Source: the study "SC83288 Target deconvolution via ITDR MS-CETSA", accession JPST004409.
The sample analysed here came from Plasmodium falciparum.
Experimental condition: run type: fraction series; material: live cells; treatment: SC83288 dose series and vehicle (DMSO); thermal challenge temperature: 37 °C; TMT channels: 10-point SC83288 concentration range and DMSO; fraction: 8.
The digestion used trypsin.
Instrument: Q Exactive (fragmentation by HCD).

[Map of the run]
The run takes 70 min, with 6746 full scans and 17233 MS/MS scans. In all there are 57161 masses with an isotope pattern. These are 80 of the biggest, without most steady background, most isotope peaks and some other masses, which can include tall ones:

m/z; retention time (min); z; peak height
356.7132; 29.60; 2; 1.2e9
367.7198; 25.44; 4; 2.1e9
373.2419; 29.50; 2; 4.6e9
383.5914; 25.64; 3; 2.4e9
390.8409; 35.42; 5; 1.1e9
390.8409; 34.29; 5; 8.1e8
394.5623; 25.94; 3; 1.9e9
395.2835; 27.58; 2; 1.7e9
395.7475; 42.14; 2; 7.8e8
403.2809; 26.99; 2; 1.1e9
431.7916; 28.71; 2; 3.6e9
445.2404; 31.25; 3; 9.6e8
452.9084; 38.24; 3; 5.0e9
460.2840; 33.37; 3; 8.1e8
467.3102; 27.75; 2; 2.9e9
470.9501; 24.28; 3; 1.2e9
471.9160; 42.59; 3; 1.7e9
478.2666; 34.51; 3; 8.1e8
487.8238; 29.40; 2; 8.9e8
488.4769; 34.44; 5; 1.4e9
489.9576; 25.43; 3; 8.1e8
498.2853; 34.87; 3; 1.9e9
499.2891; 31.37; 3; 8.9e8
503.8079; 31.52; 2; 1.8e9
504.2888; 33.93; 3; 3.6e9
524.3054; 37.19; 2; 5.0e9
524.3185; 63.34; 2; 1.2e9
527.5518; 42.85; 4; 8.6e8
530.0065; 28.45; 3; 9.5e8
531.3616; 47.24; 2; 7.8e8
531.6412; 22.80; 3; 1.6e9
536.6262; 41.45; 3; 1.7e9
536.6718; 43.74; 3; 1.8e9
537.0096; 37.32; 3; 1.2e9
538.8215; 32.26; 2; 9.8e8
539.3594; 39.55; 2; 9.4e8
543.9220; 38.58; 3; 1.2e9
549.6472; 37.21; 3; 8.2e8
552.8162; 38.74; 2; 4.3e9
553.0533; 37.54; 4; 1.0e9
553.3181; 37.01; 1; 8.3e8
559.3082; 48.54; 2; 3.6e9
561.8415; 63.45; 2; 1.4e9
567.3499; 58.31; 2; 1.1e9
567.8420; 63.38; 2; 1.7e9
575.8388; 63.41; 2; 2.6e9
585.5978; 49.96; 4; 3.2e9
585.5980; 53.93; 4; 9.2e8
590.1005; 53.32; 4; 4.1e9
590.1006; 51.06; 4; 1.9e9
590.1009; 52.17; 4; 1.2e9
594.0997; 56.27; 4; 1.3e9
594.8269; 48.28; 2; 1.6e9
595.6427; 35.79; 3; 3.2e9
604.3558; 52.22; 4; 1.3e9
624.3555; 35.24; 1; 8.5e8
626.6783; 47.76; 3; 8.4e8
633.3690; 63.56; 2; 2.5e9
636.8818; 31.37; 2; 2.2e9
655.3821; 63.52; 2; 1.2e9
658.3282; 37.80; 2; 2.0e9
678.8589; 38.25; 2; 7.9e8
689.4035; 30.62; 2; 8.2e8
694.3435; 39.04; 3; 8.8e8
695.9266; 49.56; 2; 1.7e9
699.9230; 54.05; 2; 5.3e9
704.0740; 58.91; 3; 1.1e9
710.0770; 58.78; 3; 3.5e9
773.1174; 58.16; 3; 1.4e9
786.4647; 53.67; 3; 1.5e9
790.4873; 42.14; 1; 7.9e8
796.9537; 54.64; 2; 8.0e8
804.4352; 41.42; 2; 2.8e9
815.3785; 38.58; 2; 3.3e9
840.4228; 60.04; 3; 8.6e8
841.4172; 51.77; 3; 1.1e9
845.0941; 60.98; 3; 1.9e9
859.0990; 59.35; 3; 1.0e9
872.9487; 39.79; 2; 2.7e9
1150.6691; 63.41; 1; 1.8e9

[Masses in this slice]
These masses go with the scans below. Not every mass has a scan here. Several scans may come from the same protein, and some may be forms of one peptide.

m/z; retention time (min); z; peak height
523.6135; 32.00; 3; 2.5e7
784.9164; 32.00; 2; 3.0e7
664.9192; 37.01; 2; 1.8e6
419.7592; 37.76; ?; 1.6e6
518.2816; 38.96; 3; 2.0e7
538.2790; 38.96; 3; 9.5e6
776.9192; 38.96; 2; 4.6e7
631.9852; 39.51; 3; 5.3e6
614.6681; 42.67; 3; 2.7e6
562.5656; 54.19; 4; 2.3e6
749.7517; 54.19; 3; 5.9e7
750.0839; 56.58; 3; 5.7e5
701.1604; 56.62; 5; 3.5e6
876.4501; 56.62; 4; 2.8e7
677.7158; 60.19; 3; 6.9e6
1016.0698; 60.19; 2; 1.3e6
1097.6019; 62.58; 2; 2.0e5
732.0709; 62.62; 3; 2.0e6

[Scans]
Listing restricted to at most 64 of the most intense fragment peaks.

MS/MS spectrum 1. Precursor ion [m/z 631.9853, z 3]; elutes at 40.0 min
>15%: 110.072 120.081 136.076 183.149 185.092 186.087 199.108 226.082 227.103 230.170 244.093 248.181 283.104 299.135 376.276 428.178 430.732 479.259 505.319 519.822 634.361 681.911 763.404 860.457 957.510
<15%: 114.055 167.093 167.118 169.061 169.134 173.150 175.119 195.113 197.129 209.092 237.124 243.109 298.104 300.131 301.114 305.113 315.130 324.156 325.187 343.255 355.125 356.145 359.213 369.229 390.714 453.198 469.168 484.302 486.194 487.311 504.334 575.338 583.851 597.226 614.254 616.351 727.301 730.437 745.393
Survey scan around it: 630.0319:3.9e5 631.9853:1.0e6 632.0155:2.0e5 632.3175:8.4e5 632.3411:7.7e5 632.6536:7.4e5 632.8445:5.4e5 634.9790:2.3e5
Peak identities:
y1 +K[TMT6plex] 376.276
y2 +E 505.319
y3 +E 634.361
y4 +E 763.404
y5 +P 860.457
y5++ 430.732
y6 +P 957.510
y6++ 479.259
b1 +[Acetyl]-A 114.055
b2 +A 185.092
b3 +N 299.135
b4 +E 428.178
b7 +GNQ 727.301
y2-H2O 487.311
y3-H2O 616.351
y4-H2O 745.393
int. NEG-H2O 283.104
int. GNQ 300.131
int. NEG 301.114
int. ANE 315.130
int. PPE 324.156
int. PEE 356.145
int. PPEE 453.198
cleaved tag 230.170
Best candidate: [Acetyl]-AANEGNQPIPPEEEK[TMT6plex]
Posterior probability: 0.99
Source protein: Nucleosome assembly protein (PF3D7_1203700, Q8I608)

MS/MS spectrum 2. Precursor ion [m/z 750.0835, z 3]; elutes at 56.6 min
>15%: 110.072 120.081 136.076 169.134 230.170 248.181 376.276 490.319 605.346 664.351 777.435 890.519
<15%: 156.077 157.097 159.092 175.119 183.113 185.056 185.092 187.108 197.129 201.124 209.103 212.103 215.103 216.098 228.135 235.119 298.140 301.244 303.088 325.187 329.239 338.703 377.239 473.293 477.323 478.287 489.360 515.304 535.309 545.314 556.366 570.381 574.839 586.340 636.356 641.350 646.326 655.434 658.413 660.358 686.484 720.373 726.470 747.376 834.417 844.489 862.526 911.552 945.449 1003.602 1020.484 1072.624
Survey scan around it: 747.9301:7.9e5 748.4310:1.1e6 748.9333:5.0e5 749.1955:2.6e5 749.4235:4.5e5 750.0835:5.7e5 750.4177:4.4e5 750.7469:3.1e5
Peak identities:
y1 +K[TMT6plex] 376.276
y2 +N 490.319
y3 +N[Deamidated] 605.346
y4 +D 720.373
y5 +N 834.417
b1 +[TMT6plex]-F 377.239
b2 +T 478.287
b3 +G 535.309
b4 +E 664.351
b5 +L 777.435
b6 +I 890.519
b7 +I 1003.602
y2-NH3 473.293
y6-NH3 945.449
b8-H2O 1072.624
a4 636.356
a6 862.526
int. SP-CO 157.097
int. PV-CO 169.134
int. IS-H2O 183.113
int. SP 185.092
int. PV 197.129
int. IS 201.124
int. VQ 228.135
int. PVQ 325.187
immonium F 120.081
cleaved tag 230.170
Best candidate: [TMT6plex]-FTGELIISPVQNDN[Deamidated]NK[TMT6plex]
Posterior probability: 0.90
Source protein: asparagine--tRNA ligase (PF3D7_0211800, O96198)

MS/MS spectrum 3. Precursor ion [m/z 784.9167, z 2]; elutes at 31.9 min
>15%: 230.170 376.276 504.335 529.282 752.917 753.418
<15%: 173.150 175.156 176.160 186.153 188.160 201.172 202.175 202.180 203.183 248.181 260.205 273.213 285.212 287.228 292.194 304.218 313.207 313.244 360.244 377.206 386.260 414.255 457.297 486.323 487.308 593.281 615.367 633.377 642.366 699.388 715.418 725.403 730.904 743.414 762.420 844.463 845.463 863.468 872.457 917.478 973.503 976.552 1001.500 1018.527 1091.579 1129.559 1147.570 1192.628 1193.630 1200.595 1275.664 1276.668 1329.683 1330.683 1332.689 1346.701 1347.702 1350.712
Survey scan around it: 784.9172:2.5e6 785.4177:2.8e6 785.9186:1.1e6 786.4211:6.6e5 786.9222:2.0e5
Peak identities:
y1 +K[TMT6plex] 376.276
y2 +Q 504.335
y3 +E 633.377
y4 +E 762.420
y5 +T 863.468
y6 +L 976.552
y7 +D 1091.579
y8 +T 1192.628
b1 +[TMT6plex]-M[Oxidation] 377.206
b3 +TD 593.281
y2-H2O 486.323
y2-NH3 487.308
y3-H2O 615.367
y5-H2O 845.463
b2-CH4SO 414.255
b3-CH4SO 529.282
b4-CH4SO 642.366
b5-CH4SO 743.414
b6-CH4SO 872.457
b7-CH4SO 1001.500
b8-CH4SO 1129.559
prec-CH4SO++ 752.917
cleaved tag 230.170
prec-CH4SO++ isotope 753.418
y8 isotope 1193.630
Best candidate: [TMT6plex]-M[Oxidation]TDLTEEQK[TMT6plex]
Posterior probability: 0.99
Source protein: Nucleosome assembly protein (PF3D7_1203700, Q8I608)

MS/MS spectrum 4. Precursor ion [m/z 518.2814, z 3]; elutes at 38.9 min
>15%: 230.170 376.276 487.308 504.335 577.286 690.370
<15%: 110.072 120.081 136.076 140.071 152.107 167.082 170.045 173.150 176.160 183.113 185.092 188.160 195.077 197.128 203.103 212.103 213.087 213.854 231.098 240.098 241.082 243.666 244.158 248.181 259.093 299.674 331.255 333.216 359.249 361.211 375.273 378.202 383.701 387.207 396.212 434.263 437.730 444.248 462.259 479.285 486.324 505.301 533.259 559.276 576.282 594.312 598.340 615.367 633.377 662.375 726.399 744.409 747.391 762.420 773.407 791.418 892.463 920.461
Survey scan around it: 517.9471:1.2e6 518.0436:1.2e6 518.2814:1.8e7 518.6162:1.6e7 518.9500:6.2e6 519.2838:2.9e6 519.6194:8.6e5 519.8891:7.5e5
Against scan 3, this peptide measures about 16.00 Da lighter. Recurring here: scan 3's y1, y2, y3 and y4. Shifted by that mass: scan 3's b1 to 361.211, b3 to 577.286.
Peak identities:
y1 +K[TMT6plex] 376.276
y2 +Q 504.335
y3 +E 633.377
y4 +E 762.420
b1 +[TMT6plex]-M 361.211
b2 +T 462.259
b3 +D 577.286
b4 +L 690.370
b5 +T 791.418
b6 +E 920.461
y1-NH3 359.249
y2-H2O 486.324
y2-NH3 487.308
y2-NH3++ 244.158
y3-H2O 615.367
y4-H2O 744.409
b2-H2O 444.248
b3-H2O 559.276
b5-H2O 773.407
a1 333.216
a2 434.263
a4 662.375
a6 892.463
int. TE-CO 203.103
int. TE-H2O 213.087
int. TE 231.098
int. EE-H2O 241.082
int. EE 259.093
cleaved tag 230.170
Best candidate: [TMT6plex]-MTDLTEEQK[TMT6plex]
Posterior probability: 0.99
Source protein: Nucleosome assembly protein (PF3D7_1203700, Q8I608)

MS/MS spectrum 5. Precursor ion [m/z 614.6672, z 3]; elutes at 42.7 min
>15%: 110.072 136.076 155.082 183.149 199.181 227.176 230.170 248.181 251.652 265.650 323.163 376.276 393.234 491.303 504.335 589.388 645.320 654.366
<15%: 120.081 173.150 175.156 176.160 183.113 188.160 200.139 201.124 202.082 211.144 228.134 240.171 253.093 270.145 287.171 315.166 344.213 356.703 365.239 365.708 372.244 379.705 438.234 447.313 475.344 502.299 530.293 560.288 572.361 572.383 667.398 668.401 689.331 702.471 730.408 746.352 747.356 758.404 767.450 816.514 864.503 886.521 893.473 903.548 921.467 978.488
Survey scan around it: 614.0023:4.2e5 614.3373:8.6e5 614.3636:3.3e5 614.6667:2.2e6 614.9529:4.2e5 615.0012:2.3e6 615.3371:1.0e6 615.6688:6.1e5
Peak identities:
y1 +K[TMT6plex] 376.276
y2 +D 491.303
y3 +Y 654.366
y4 +I 767.450
y5 +P 864.503
y9+++ 438.234
b1 +[TMT6plex]-Y 393.234
b2 +H 530.293
b2++ 265.650
b3 +D 645.320
b3++ 323.163
b4 +L 758.404
b4++ 379.705
b5 +Y 921.467
b6 +G 978.488
a1 365.239
a2 502.299
a4 730.408
a5 893.473
int. GP 155.082
int. PI-CO 183.149
int. PI 211.144
int. HD 253.093
immonium H 110.072
immonium Y 136.076
cleaved tag 230.170
Best candidate: [TMT6plex]-YHDLYGPIYDK[TMT6plex]
Posterior probability: 0.99
Source protein: Nucleosome assembly protein (PF3D7_1203700, Q8I608)

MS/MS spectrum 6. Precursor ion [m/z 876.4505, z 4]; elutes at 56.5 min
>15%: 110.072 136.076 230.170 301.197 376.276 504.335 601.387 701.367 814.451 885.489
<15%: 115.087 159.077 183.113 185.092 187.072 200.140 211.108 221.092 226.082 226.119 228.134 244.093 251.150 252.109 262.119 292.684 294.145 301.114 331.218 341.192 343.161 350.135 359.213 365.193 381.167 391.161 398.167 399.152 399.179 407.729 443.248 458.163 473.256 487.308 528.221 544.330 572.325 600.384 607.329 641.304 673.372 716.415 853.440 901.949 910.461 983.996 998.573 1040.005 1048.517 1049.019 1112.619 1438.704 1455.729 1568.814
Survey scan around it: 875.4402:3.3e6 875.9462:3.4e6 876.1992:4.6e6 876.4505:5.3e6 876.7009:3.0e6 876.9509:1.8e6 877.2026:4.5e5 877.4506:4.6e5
Peak identities:
y1 +K[TMT6plex] 376.276
y2 +Q 504.335
y3 +P 601.387
y3++ 301.197
y4 +D 716.415
b1 +[TMT6plex]-E 359.213
b2 +N 473.256
b3 +V 572.325
b4 +E 701.367
b5 +L 814.451
b6 +A 885.489
b7 +L 998.573
b8 +N 1112.619
b11 +NND 1455.729
b12 +I 1568.814
b13++ +H 853.440
b14++ +N 910.461
b15++ +F 983.996
b16++ +E 1048.517
y2-NH3 487.308
y3-NH3++ 292.684
b11-NH3 1438.704
b14-NH3++ 901.949
b16-NH3++ 1040.005
a1 331.218
a3 544.330
a4 673.372
int. GE-CO 159.077
int. GE 187.072
int. LN-CO 200.140
int. YG 221.092
int. EN-H2O 226.082
int. PQ 226.119
int. LN 228.134
int. EN 244.093
int. IH 251.150
int. HN 252.109
int. NF 262.119
int. GEN 301.114
int. NVE 343.161
int. YGE 350.135
int. IHN 365.193
int. NFE 391.161
int. HNF 399.179
int. NNND 458.163
int. HNFE 528.221
immonium H 110.072
immonium Y 136.076
cleaved tag 230.170
b16++ isotope 1049.019
Best candidate: [TMT6plex]-ENVELALNNNDIHNFEIYGENLDPQK[TMT6plex] with an M+2 precursor
Posterior probability: 0.98
Source protein: asparagine--tRNA ligase (PF3D7_0211800, O96198)

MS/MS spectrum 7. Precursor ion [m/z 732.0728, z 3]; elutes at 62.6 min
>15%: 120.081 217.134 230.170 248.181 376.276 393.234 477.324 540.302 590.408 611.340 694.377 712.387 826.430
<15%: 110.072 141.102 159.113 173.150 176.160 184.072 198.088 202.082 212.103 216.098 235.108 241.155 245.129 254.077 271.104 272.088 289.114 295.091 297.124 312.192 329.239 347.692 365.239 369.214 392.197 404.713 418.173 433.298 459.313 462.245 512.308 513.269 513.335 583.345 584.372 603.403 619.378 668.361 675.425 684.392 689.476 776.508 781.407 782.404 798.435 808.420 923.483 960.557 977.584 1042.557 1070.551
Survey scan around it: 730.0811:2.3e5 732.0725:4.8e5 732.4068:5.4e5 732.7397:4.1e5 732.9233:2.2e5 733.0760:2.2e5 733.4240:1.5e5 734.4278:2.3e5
Peak identities:
y1 +K[TMT6plex] 376.276
y2 +T 477.324
y3 +L 590.408
y4 +V 689.476
y5 +S 776.508
y7 +SN 977.584
b1 +[TMT6plex]-Y 393.234
b2 +F 540.302
b3 +A 611.340
b4 +T 712.387
b5 +N 826.430
b6 +P 923.483
b7 +F 1070.551
y2-H2O 459.313
y7-NH3 960.557
b4-H2O 694.377
b5-H2O 808.420
a1 365.239
a2 512.308
a3 583.345
a4 684.392
a5 798.435
a7 1042.557
int. SN-H2O 184.072
int. TN-H2O 198.088
int. SN 202.082
int. NP 212.103
int. TN 216.098
int. PF-CO 217.134
int. FS 235.108
int. PF 245.129
int. SNS-H2O 271.104
int. SNS 289.114
int. PFF 392.197
immonium F 120.081
cleaved tag 230.170
Best candidate: [TMT6plex]-YFATNPFFSNSVLTK[TMT6plex]
Posterior probability: 0.99
Source protein: Nucleosome assembly protein (PF3D7_1203700, Q8I608)

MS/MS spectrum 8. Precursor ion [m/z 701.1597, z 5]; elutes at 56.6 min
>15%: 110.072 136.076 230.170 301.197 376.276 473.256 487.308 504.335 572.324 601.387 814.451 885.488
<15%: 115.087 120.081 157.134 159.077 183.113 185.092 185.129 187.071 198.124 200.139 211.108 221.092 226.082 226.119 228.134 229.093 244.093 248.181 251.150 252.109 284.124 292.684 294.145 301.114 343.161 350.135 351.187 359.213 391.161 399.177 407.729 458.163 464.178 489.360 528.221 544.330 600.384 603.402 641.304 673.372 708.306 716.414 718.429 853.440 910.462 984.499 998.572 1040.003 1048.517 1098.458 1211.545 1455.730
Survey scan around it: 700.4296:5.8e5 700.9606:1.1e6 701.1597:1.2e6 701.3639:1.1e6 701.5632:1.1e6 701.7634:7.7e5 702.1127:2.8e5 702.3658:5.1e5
Peak identities:
y1 +K[TMT6plex] 376.276
y2 +Q 504.335
y3 +P 601.387
y3++ 301.197
y4 +D 716.414
b1 +[TMT6plex]-E 359.213
b2 +N 473.256
b3 +V 572.324
b5 +EL 814.451
b6 +A 885.488
b7 +L 998.572
b11 1455.730
b13++ +IH 853.440
b14++ +N 910.462
b16++ +FE 1048.517
y2-NH3 487.308
y3-NH3++ 292.684
b16-NH3++ 1040.003
a3 544.330
int. LA-CO 157.134
int. GE-CO 159.077
int. LA 185.129
int. GE 187.071
int. PQ-CO 198.124
int. LN-CO 200.139
int. YG 221.092
int. EN-H2O 226.082
int. PQ 226.119
int. LN 228.134
int. NN 229.093
int. EN 244.093
int. IH 251.150
int. HN 252.109
int. GEN 301.114
int. NVE 343.161
int. YGE 350.135
int. NFE 391.161
int. HNF 399.177
int. NNND 458.163
int. YGEN 464.178
int. HNFE 528.221
immonium H 110.072
immonium F 120.081
immonium Y 136.076
cleaved tag 230.170
Best candidate: [TMT6plex]-ENVELALNNNDIHNFEIYGENLDPQK[TMT6plex] with an M+1 precursor
Posterior probability: 0.90
Next best: [TMT6plex]-ENVELALNNNDIHNFEIYGEN[Deamidated]LDPQK[TMT6plex] [0.05]
Either deamidation, or the instrument picked a heavier isotope.
Source protein: asparagine--tRNA ligase (PF3D7_0211800, O96198)

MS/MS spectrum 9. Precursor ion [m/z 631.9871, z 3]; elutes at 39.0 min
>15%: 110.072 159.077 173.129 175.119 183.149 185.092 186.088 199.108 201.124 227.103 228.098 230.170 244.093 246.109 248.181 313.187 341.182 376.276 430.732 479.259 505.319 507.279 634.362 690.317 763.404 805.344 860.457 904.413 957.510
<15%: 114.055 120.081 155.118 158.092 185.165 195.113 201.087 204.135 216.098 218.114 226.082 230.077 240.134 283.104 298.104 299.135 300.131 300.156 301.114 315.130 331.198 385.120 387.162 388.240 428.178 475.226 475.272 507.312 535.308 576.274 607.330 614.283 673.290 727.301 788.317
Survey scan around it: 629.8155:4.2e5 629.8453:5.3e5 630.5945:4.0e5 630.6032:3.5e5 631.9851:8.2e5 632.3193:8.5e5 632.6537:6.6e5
The same precursor as scan 1. The peaks in common include that scan's y1, y2, y3, y4, y5, y5++, y6 and y6++.
Peak identities:
y1 +K[TMT6plex] 376.276
y2 +E 505.319
y3 +E 634.362
y4 +E 763.404
y5 +P 860.457
y5++ 430.732
y6 +P 957.510
y6++ 479.259
b1 +[Acetyl]-A 114.055
b2 +A 185.092
b3 +N 299.135
b4 +E 428.178
b7 +GNQ 727.301
int. NEG-H2O 283.104
int. GNQ 300.131
int. NEG 301.114
int. ANE 315.130
cleaved tag 230.170
Best candidate: [Acetyl]-AANEGNQPIPPEEEK[TMT6plex]
Posterior probability: 0.99
Source protein: Nucleosome assembly protein (PF3D7_1203700, Q8I608)

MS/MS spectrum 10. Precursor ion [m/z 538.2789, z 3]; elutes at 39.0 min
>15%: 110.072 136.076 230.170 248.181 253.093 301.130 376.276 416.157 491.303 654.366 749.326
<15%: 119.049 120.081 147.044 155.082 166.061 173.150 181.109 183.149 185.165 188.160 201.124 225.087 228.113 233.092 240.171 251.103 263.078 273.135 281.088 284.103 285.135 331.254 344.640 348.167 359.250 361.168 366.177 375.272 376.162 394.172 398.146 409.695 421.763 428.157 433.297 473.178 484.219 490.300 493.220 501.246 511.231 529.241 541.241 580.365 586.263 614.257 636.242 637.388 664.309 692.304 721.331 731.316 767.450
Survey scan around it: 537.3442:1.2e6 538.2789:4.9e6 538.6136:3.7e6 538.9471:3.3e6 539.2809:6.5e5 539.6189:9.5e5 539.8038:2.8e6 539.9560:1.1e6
Relative to scan 5, this peptide measures about 229.16 Da lighter. The peaks in common include scan 5's y1, y2, y3 and y4. Moved by the same mass: scan 5's b2 to 301.130, b3 to 416.157, b4 to 529.241, b5 to 692.304, b6 to 749.326.
Peak identities:
y1 +K[TMT6plex] 376.276
y2 +D 491.303
y3 +Y 654.366
y4 +I 767.450
b2 +YH 301.130
b3 +D 416.157
b4 +L 529.241
b5 +Y 692.304
b6 +G 749.326
y1-NH3 359.250
b3-H2O 398.146
b4-H2O 511.231
b6-H2O 731.316
a2 273.135
a4 501.246
a5 664.309
a6 721.331
int. GP 155.082
int. HD 253.093
int. HDL 366.177
immonium H 110.072
immonium Y 136.076
cleaved tag 230.170
Best candidate: YHDLYGPIYDK[TMT6plex]
Posterior probability: 0.99
Source protein: Nucleosome assembly protein (PF3D7_1203700, Q8I608)

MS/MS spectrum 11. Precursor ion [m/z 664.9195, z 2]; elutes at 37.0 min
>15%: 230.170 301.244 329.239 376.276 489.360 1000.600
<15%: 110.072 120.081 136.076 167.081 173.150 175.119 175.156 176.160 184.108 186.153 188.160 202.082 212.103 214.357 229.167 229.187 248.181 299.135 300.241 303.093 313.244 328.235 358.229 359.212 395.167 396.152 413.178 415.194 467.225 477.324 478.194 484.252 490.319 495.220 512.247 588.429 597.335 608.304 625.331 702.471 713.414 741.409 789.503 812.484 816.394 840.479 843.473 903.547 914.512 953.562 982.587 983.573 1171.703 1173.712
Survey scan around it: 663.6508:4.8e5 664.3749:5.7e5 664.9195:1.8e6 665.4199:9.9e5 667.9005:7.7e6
Peak identities:
y1 +K[TMT6plex] 376.276
y2 +I 489.360
y3 +V 588.429
y4 +N 702.471
y5 +S 789.503
y6 +N 903.547
y7 +P 1000.600
b1 +[TMT6plex]-V 329.239
b5 741.409
b6 +V 840.479
b7 +I 953.562
y7-H2O 982.587
y7-NH3 983.573
a1 301.244
a5 713.414
a6 812.484
int. PNS 299.135
int. PNSN 413.178
int. NSNV 415.194
int. PNSNV 512.247
int. PNSNVI 625.331
cleaved tag 230.170
Best candidate: [TMT6plex]-VPNSNVIK[TMT6plex]
Posterior probability: 0.99
Source protein: Nucleosome assembly protein (PF3D7_1203700, Q8I608)

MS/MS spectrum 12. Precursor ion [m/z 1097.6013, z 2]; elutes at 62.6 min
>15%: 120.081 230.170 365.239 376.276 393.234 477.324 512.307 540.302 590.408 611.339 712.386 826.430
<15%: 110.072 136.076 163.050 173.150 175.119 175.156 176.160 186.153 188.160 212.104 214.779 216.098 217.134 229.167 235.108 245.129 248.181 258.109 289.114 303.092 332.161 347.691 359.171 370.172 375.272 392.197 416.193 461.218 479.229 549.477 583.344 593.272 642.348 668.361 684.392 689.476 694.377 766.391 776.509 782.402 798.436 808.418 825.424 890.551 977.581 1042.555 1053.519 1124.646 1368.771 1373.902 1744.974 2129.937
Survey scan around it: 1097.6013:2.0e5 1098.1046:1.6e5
Same neutral mass as scan 7, at another charge and at about the same time. Shared peaks include that scan's b4, b5, y1, y2, y3, y4, y5 and y7.
Peak identities:
y1 +K[TMT6plex] 376.276
y2 +T 477.324
y3 +L 590.408
y4 +V 689.476
y5 +S 776.509
y6 +N 890.551
y7 +S 977.581
y8 +F 1124.646
y10 +PF 1368.771
b1 +[TMT6plex]-Y 393.234
b2 +F 540.302
b3 +A 611.339
b4 +T 712.386
b5 +N 826.430
b4-H2O 694.377
b5-H2O 808.418
b7-NH3 1053.519
a1 365.239
a2 512.307
a3 583.344
a4 684.392
a5 798.436
int. NP 212.104
int. TN 216.098
int. PF-CO 217.134
int. FS 235.108
int. PF 245.129
int. SNS 289.114
int. NPF 359.171
int. PFF 392.197
int. PFFS 479.229
int. PFFSN 593.272
immonium F 120.081
immonium Y 136.076
cleaved tag 230.170
Best candidate: [TMT6plex]-YFATNPFFSNSVLTK[TMT6plex]
Posterior probability: 0.99
Source protein: Nucleosome assembly protein (PF3D7_1203700, Q8I608)

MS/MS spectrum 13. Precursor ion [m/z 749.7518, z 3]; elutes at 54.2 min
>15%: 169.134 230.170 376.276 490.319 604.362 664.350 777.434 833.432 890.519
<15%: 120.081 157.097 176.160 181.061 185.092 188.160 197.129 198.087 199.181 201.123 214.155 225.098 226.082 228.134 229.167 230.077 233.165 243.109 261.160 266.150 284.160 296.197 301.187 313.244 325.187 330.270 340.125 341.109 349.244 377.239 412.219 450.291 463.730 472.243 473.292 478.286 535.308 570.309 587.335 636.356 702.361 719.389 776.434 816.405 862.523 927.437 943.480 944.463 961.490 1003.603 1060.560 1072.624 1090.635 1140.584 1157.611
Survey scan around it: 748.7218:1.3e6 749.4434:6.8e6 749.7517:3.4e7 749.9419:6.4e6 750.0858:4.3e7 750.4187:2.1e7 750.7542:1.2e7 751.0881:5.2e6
Relative to scan 2, the neutral mass is about 1.00 Da lighter. The peaks in common include that scan's b2, b3, b4, b5, b6, b7, y1 and y2. Moved by the same mass: scan 2's y3 to 604.362, y4 to 719.389, y5 to 833.432.
Peak identities:
y1 +K[TMT6plex] 376.276
y2 +N 490.319
y3 +N 604.362
y4 +D 719.389
y5 +N 833.432
y6 +Q 961.490
y7 +V 1060.560
y8 +P 1157.611
b1 +[TMT6plex]-F 377.239
b2 +T 478.286
b3 +G 535.308
b4 +E 664.350
b5 +L 777.434
b6 +I 890.519
b7 +I 1003.603
b8 +S 1090.635
y2-NH3 473.292
y3-NH3 587.335
y4-NH3 702.361
y5-NH3 816.405
y6-H2O 943.480
y6-NH3 944.463
y6-H2O++ 472.243
y8-NH3 1140.584
y8-H2O++ 570.309
b8-H2O 1072.624
a1 349.244
a2 450.291
a4 636.356
a6 862.523
int. SP-CO 157.097
int. PV-CO 169.134
int. SP 185.092
int. PV 197.129
int. IS 201.123
int. VQ 228.134
int. ND 230.077
int. QN 243.109
int. SPV-H2O 266.150
int. SPV 284.160
int. PVQ 325.187
int. SPVQ 412.219
immonium F 120.081
cleaved tag 230.170
Best candidate: [TMT6plex]-FTGELIISPVQNDNNK[TMT6plex]
Posterior probability: 0.99
Source protein: asparagine--tRNA ligase (PF3D7_0211800, O96198)

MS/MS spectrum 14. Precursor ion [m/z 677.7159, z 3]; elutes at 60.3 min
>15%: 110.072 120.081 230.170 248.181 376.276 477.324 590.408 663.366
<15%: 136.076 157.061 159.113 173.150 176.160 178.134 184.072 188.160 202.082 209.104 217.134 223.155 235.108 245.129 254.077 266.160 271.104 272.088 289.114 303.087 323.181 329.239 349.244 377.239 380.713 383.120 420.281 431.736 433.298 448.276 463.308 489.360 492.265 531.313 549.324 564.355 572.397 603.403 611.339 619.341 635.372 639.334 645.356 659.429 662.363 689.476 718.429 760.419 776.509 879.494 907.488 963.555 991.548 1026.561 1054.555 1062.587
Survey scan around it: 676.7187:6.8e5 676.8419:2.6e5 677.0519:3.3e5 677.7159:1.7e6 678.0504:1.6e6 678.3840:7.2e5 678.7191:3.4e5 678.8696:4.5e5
Against scan 12, the neutral mass is about 163.06 Da lighter. Recurring here: scan 12's y1, y2, y3, y4 and y5. Shifted by that mass: scan 12's b2 to 377.239 (b1 here), b3 to 448.276 (b2 here), b4 to 549.324 (b3 here), b5 to 663.366 (b4 here).
Peak identities:
y1 +K[TMT6plex] 376.276
y2 +T 477.324
y3 +L 590.408
y4 +V 689.476
y5 +S 776.509
b1 +[TMT6plex]-F 377.239
b2 +A 448.276
b3 +T 549.324
b4 +N 663.366
b5 +P 760.419
b6 +F 907.488
b7 +F 1054.555
y3-H2O 572.397
b3-H2O 531.313
b4-H2O 645.356
a1 349.244
a2 420.281
a4 635.372
a6 879.494
a7 1026.561
int. SN-H2O 184.072
int. SN 202.082
int. PF-CO 217.134
int. FS 235.108
int. PF 245.129
int. SNS-H2O 271.104
int. SNS 289.114
immonium F 120.081
cleaved tag 230.170
Best candidate: [TMT6plex]-FATNPFFSNSVLTK[TMT6plex]
Posterior probability: 0.99
Source protein: Nucleosome assembly protein (PF3D7_1203700, Q8I608)

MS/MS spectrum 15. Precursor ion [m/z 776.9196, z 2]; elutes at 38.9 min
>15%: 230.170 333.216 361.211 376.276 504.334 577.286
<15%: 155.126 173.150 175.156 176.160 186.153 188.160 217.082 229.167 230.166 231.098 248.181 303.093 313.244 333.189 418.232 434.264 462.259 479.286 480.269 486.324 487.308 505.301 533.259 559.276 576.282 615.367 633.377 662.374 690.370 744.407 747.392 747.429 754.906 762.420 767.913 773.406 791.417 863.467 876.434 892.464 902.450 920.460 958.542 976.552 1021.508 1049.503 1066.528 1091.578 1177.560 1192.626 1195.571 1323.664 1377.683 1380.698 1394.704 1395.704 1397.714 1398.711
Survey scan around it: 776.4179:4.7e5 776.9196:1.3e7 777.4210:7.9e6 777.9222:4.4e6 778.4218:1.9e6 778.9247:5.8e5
The same neutral mass as scan 4, at another charge and at about the same time. Shared peaks include that scan's b3, b4, b5, b6, y1, y2, y3 and y4.
Peak identities:
y1 +K[TMT6plex] 376.276
y2 +Q 504.334
y3 +E 633.377
y4 +E 762.420
y5 +T 863.467
y6 +L 976.552
y7 +D 1091.578
y8 +T 1192.626
b1 +[TMT6plex]-M 361.211
b2 +T 462.259
b3 +D 577.286
b4 +L 690.370
b5 +T 791.417
b6 +E 920.460
b7 +E 1049.503
b8 +Q 1177.560
y2-H2O 486.324
y2-NH3 487.308
y3-H2O 615.367
y4-H2O 744.407
y6-H2O 958.542
y6-NH3++ 480.269
b3-H2O 559.276
b5-H2O 773.406
b6-H2O 902.450
a1 333.216
a2 434.264
a4 662.374
a6 892.464
a7 1021.508
prec-H2O++ 767.913
int. TD 217.082
int. TE 231.098
cleaved tag 230.170
Best candidate: [TMT6plex]-MTDLTEEQK[TMT6plex]
Posterior probability: 0.99
Source protein: Nucleosome assembly protein (PF3D7_1203700, Q8I608)

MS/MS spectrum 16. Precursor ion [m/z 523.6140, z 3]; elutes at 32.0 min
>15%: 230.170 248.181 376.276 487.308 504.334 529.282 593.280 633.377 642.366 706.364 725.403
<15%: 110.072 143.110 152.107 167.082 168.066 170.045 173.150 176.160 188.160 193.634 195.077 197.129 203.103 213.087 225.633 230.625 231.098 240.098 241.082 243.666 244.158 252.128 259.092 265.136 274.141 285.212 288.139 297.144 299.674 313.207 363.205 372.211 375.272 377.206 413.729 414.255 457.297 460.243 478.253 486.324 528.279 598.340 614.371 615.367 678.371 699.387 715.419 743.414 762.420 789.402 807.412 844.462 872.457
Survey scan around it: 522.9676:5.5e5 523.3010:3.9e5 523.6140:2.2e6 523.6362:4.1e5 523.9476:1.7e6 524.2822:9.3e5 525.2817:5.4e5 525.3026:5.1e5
The same neutral mass as scan 3, at another charge and at about the same time. Shared peaks include that scan's b1, b3, y1, y2, y3 and y4.
Peak identities:
y1 +K[TMT6plex] 376.276
y2 +Q 504.334
y3 +E 633.377
y4 +E 762.420
b1 +[TMT6plex]-M[Oxidation] 377.206
b2 +T 478.253
b3 +D 593.280
b4 +L 706.364
b5 +T 807.412
y2-H2O 486.324
y2-NH3 487.308
y2-NH3++ 244.158
y3-H2O 615.367
b2-CH4SO 414.255
b2-H2O 460.243
b3-CH4SO 529.282
b4-CH4SO 642.366
b5-CH4SO 743.414
b5-H2O 789.402
b6-CH4SO 872.457
a4 678.371
int. TE-CO 203.103
int. TE-H2O 213.087
int. TE 231.098
int. EE-H2O 241.082
int. EE 259.092
cleaved tag 230.170
Best candidate: [TMT6plex]-M[Oxidation]TDLTEEQK[TMT6plex]
Posterior probability: 0.99
Source protein: Nucleosome assembly protein (PF3D7_1203700, Q8I608)

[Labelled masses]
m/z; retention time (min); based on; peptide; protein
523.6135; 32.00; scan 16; [TMT6plex]-M[Oxidation]TDLTEEQK[TMT6plex]; Nucleosome assembly protein (Q8I608)
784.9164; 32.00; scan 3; [TMT6plex]-M[Oxidation]TDLTEEQK[TMT6plex]; Nucleosome assembly protein (Q8I608)
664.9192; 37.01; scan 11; [TMT6plex]-VPNSNVIK[TMT6plex]; Nucleosome assembly protein (Q8I608)
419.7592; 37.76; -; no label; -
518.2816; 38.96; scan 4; [TMT6plex]-MTDLTEEQK[TMT6plex]; Nucleosome assembly protein (Q8I608)
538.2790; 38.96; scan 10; YHDLYGPIYDK[TMT6plex]; Nucleosome assembly protein (Q8I608)
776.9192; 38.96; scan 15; [TMT6plex]-MTDLTEEQK[TMT6plex]; Nucleosome assembly protein (Q8I608)
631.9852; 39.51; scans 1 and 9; [Acetyl]-AANEGNQPIPPEEEK[TMT6plex]; Nucleosome assembly protein (Q8I608)
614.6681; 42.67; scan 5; [TMT6plex]-YHDLYGPIYDK[TMT6plex]; Nucleosome assembly protein (Q8I608)
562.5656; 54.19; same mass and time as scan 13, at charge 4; [TMT6plex]-FTGELIISPVQNDNNK[TMT6plex]; asparagine--tRNA ligase (O96198)
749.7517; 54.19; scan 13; [TMT6plex]-FTGELIISPVQNDNNK[TMT6plex]; asparagine--tRNA ligase (O96198)
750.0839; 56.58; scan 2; [TMT6plex]-FTGELIISPVQNDN[Deamidated]NK[TMT6plex]; asparagine--tRNA ligase (O96198)
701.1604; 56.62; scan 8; [TMT6plex]-ENVELALNNNDIHNFEIYGENLDPQK[TMT6plex] with an M+1 precursor; asparagine--tRNA ligase (O96198)
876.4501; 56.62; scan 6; [TMT6plex]-ENVELALNNNDIHNFEIYGENLDPQK[TMT6plex] with an M+2 precursor; asparagine--tRNA ligase (O96198)
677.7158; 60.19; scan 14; [TMT6plex]-FATNPFFSNSVLTK[TMT6plex]; Nucleosome assembly protein (Q8I608)
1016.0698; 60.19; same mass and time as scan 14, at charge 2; [TMT6plex]-FATNPFFSNSVLTK[TMT6plex]; Nucleosome assembly protein (Q8I608)
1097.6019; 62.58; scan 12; [TMT6plex]-YFATNPFFSNSVLTK[TMT6plex]; Nucleosome assembly protein (Q8I608)
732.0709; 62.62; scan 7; [TMT6plex]-YFATNPFFSNSVLTK[TMT6plex]; Nucleosome assembly protein (Q8I608)

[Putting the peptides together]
- Scans 1, 3, 4, 5, 7, 9, 10, 11, 12, 14, 15 and 16: 6 peptides of Nucleosome assembly protein (PF3D7_1203700, Q8I608). These scans cover residues 2-16, 32-40, 71-81, 151-165 and 234-241 of its 347 residues.
- Scans 2, 6, 8 and 13: 2 peptides of asparagine--tRNA ligase (PF3D7_0211800, O96198). These scans cover residues 147-162 and 168-193 of its 610 residues.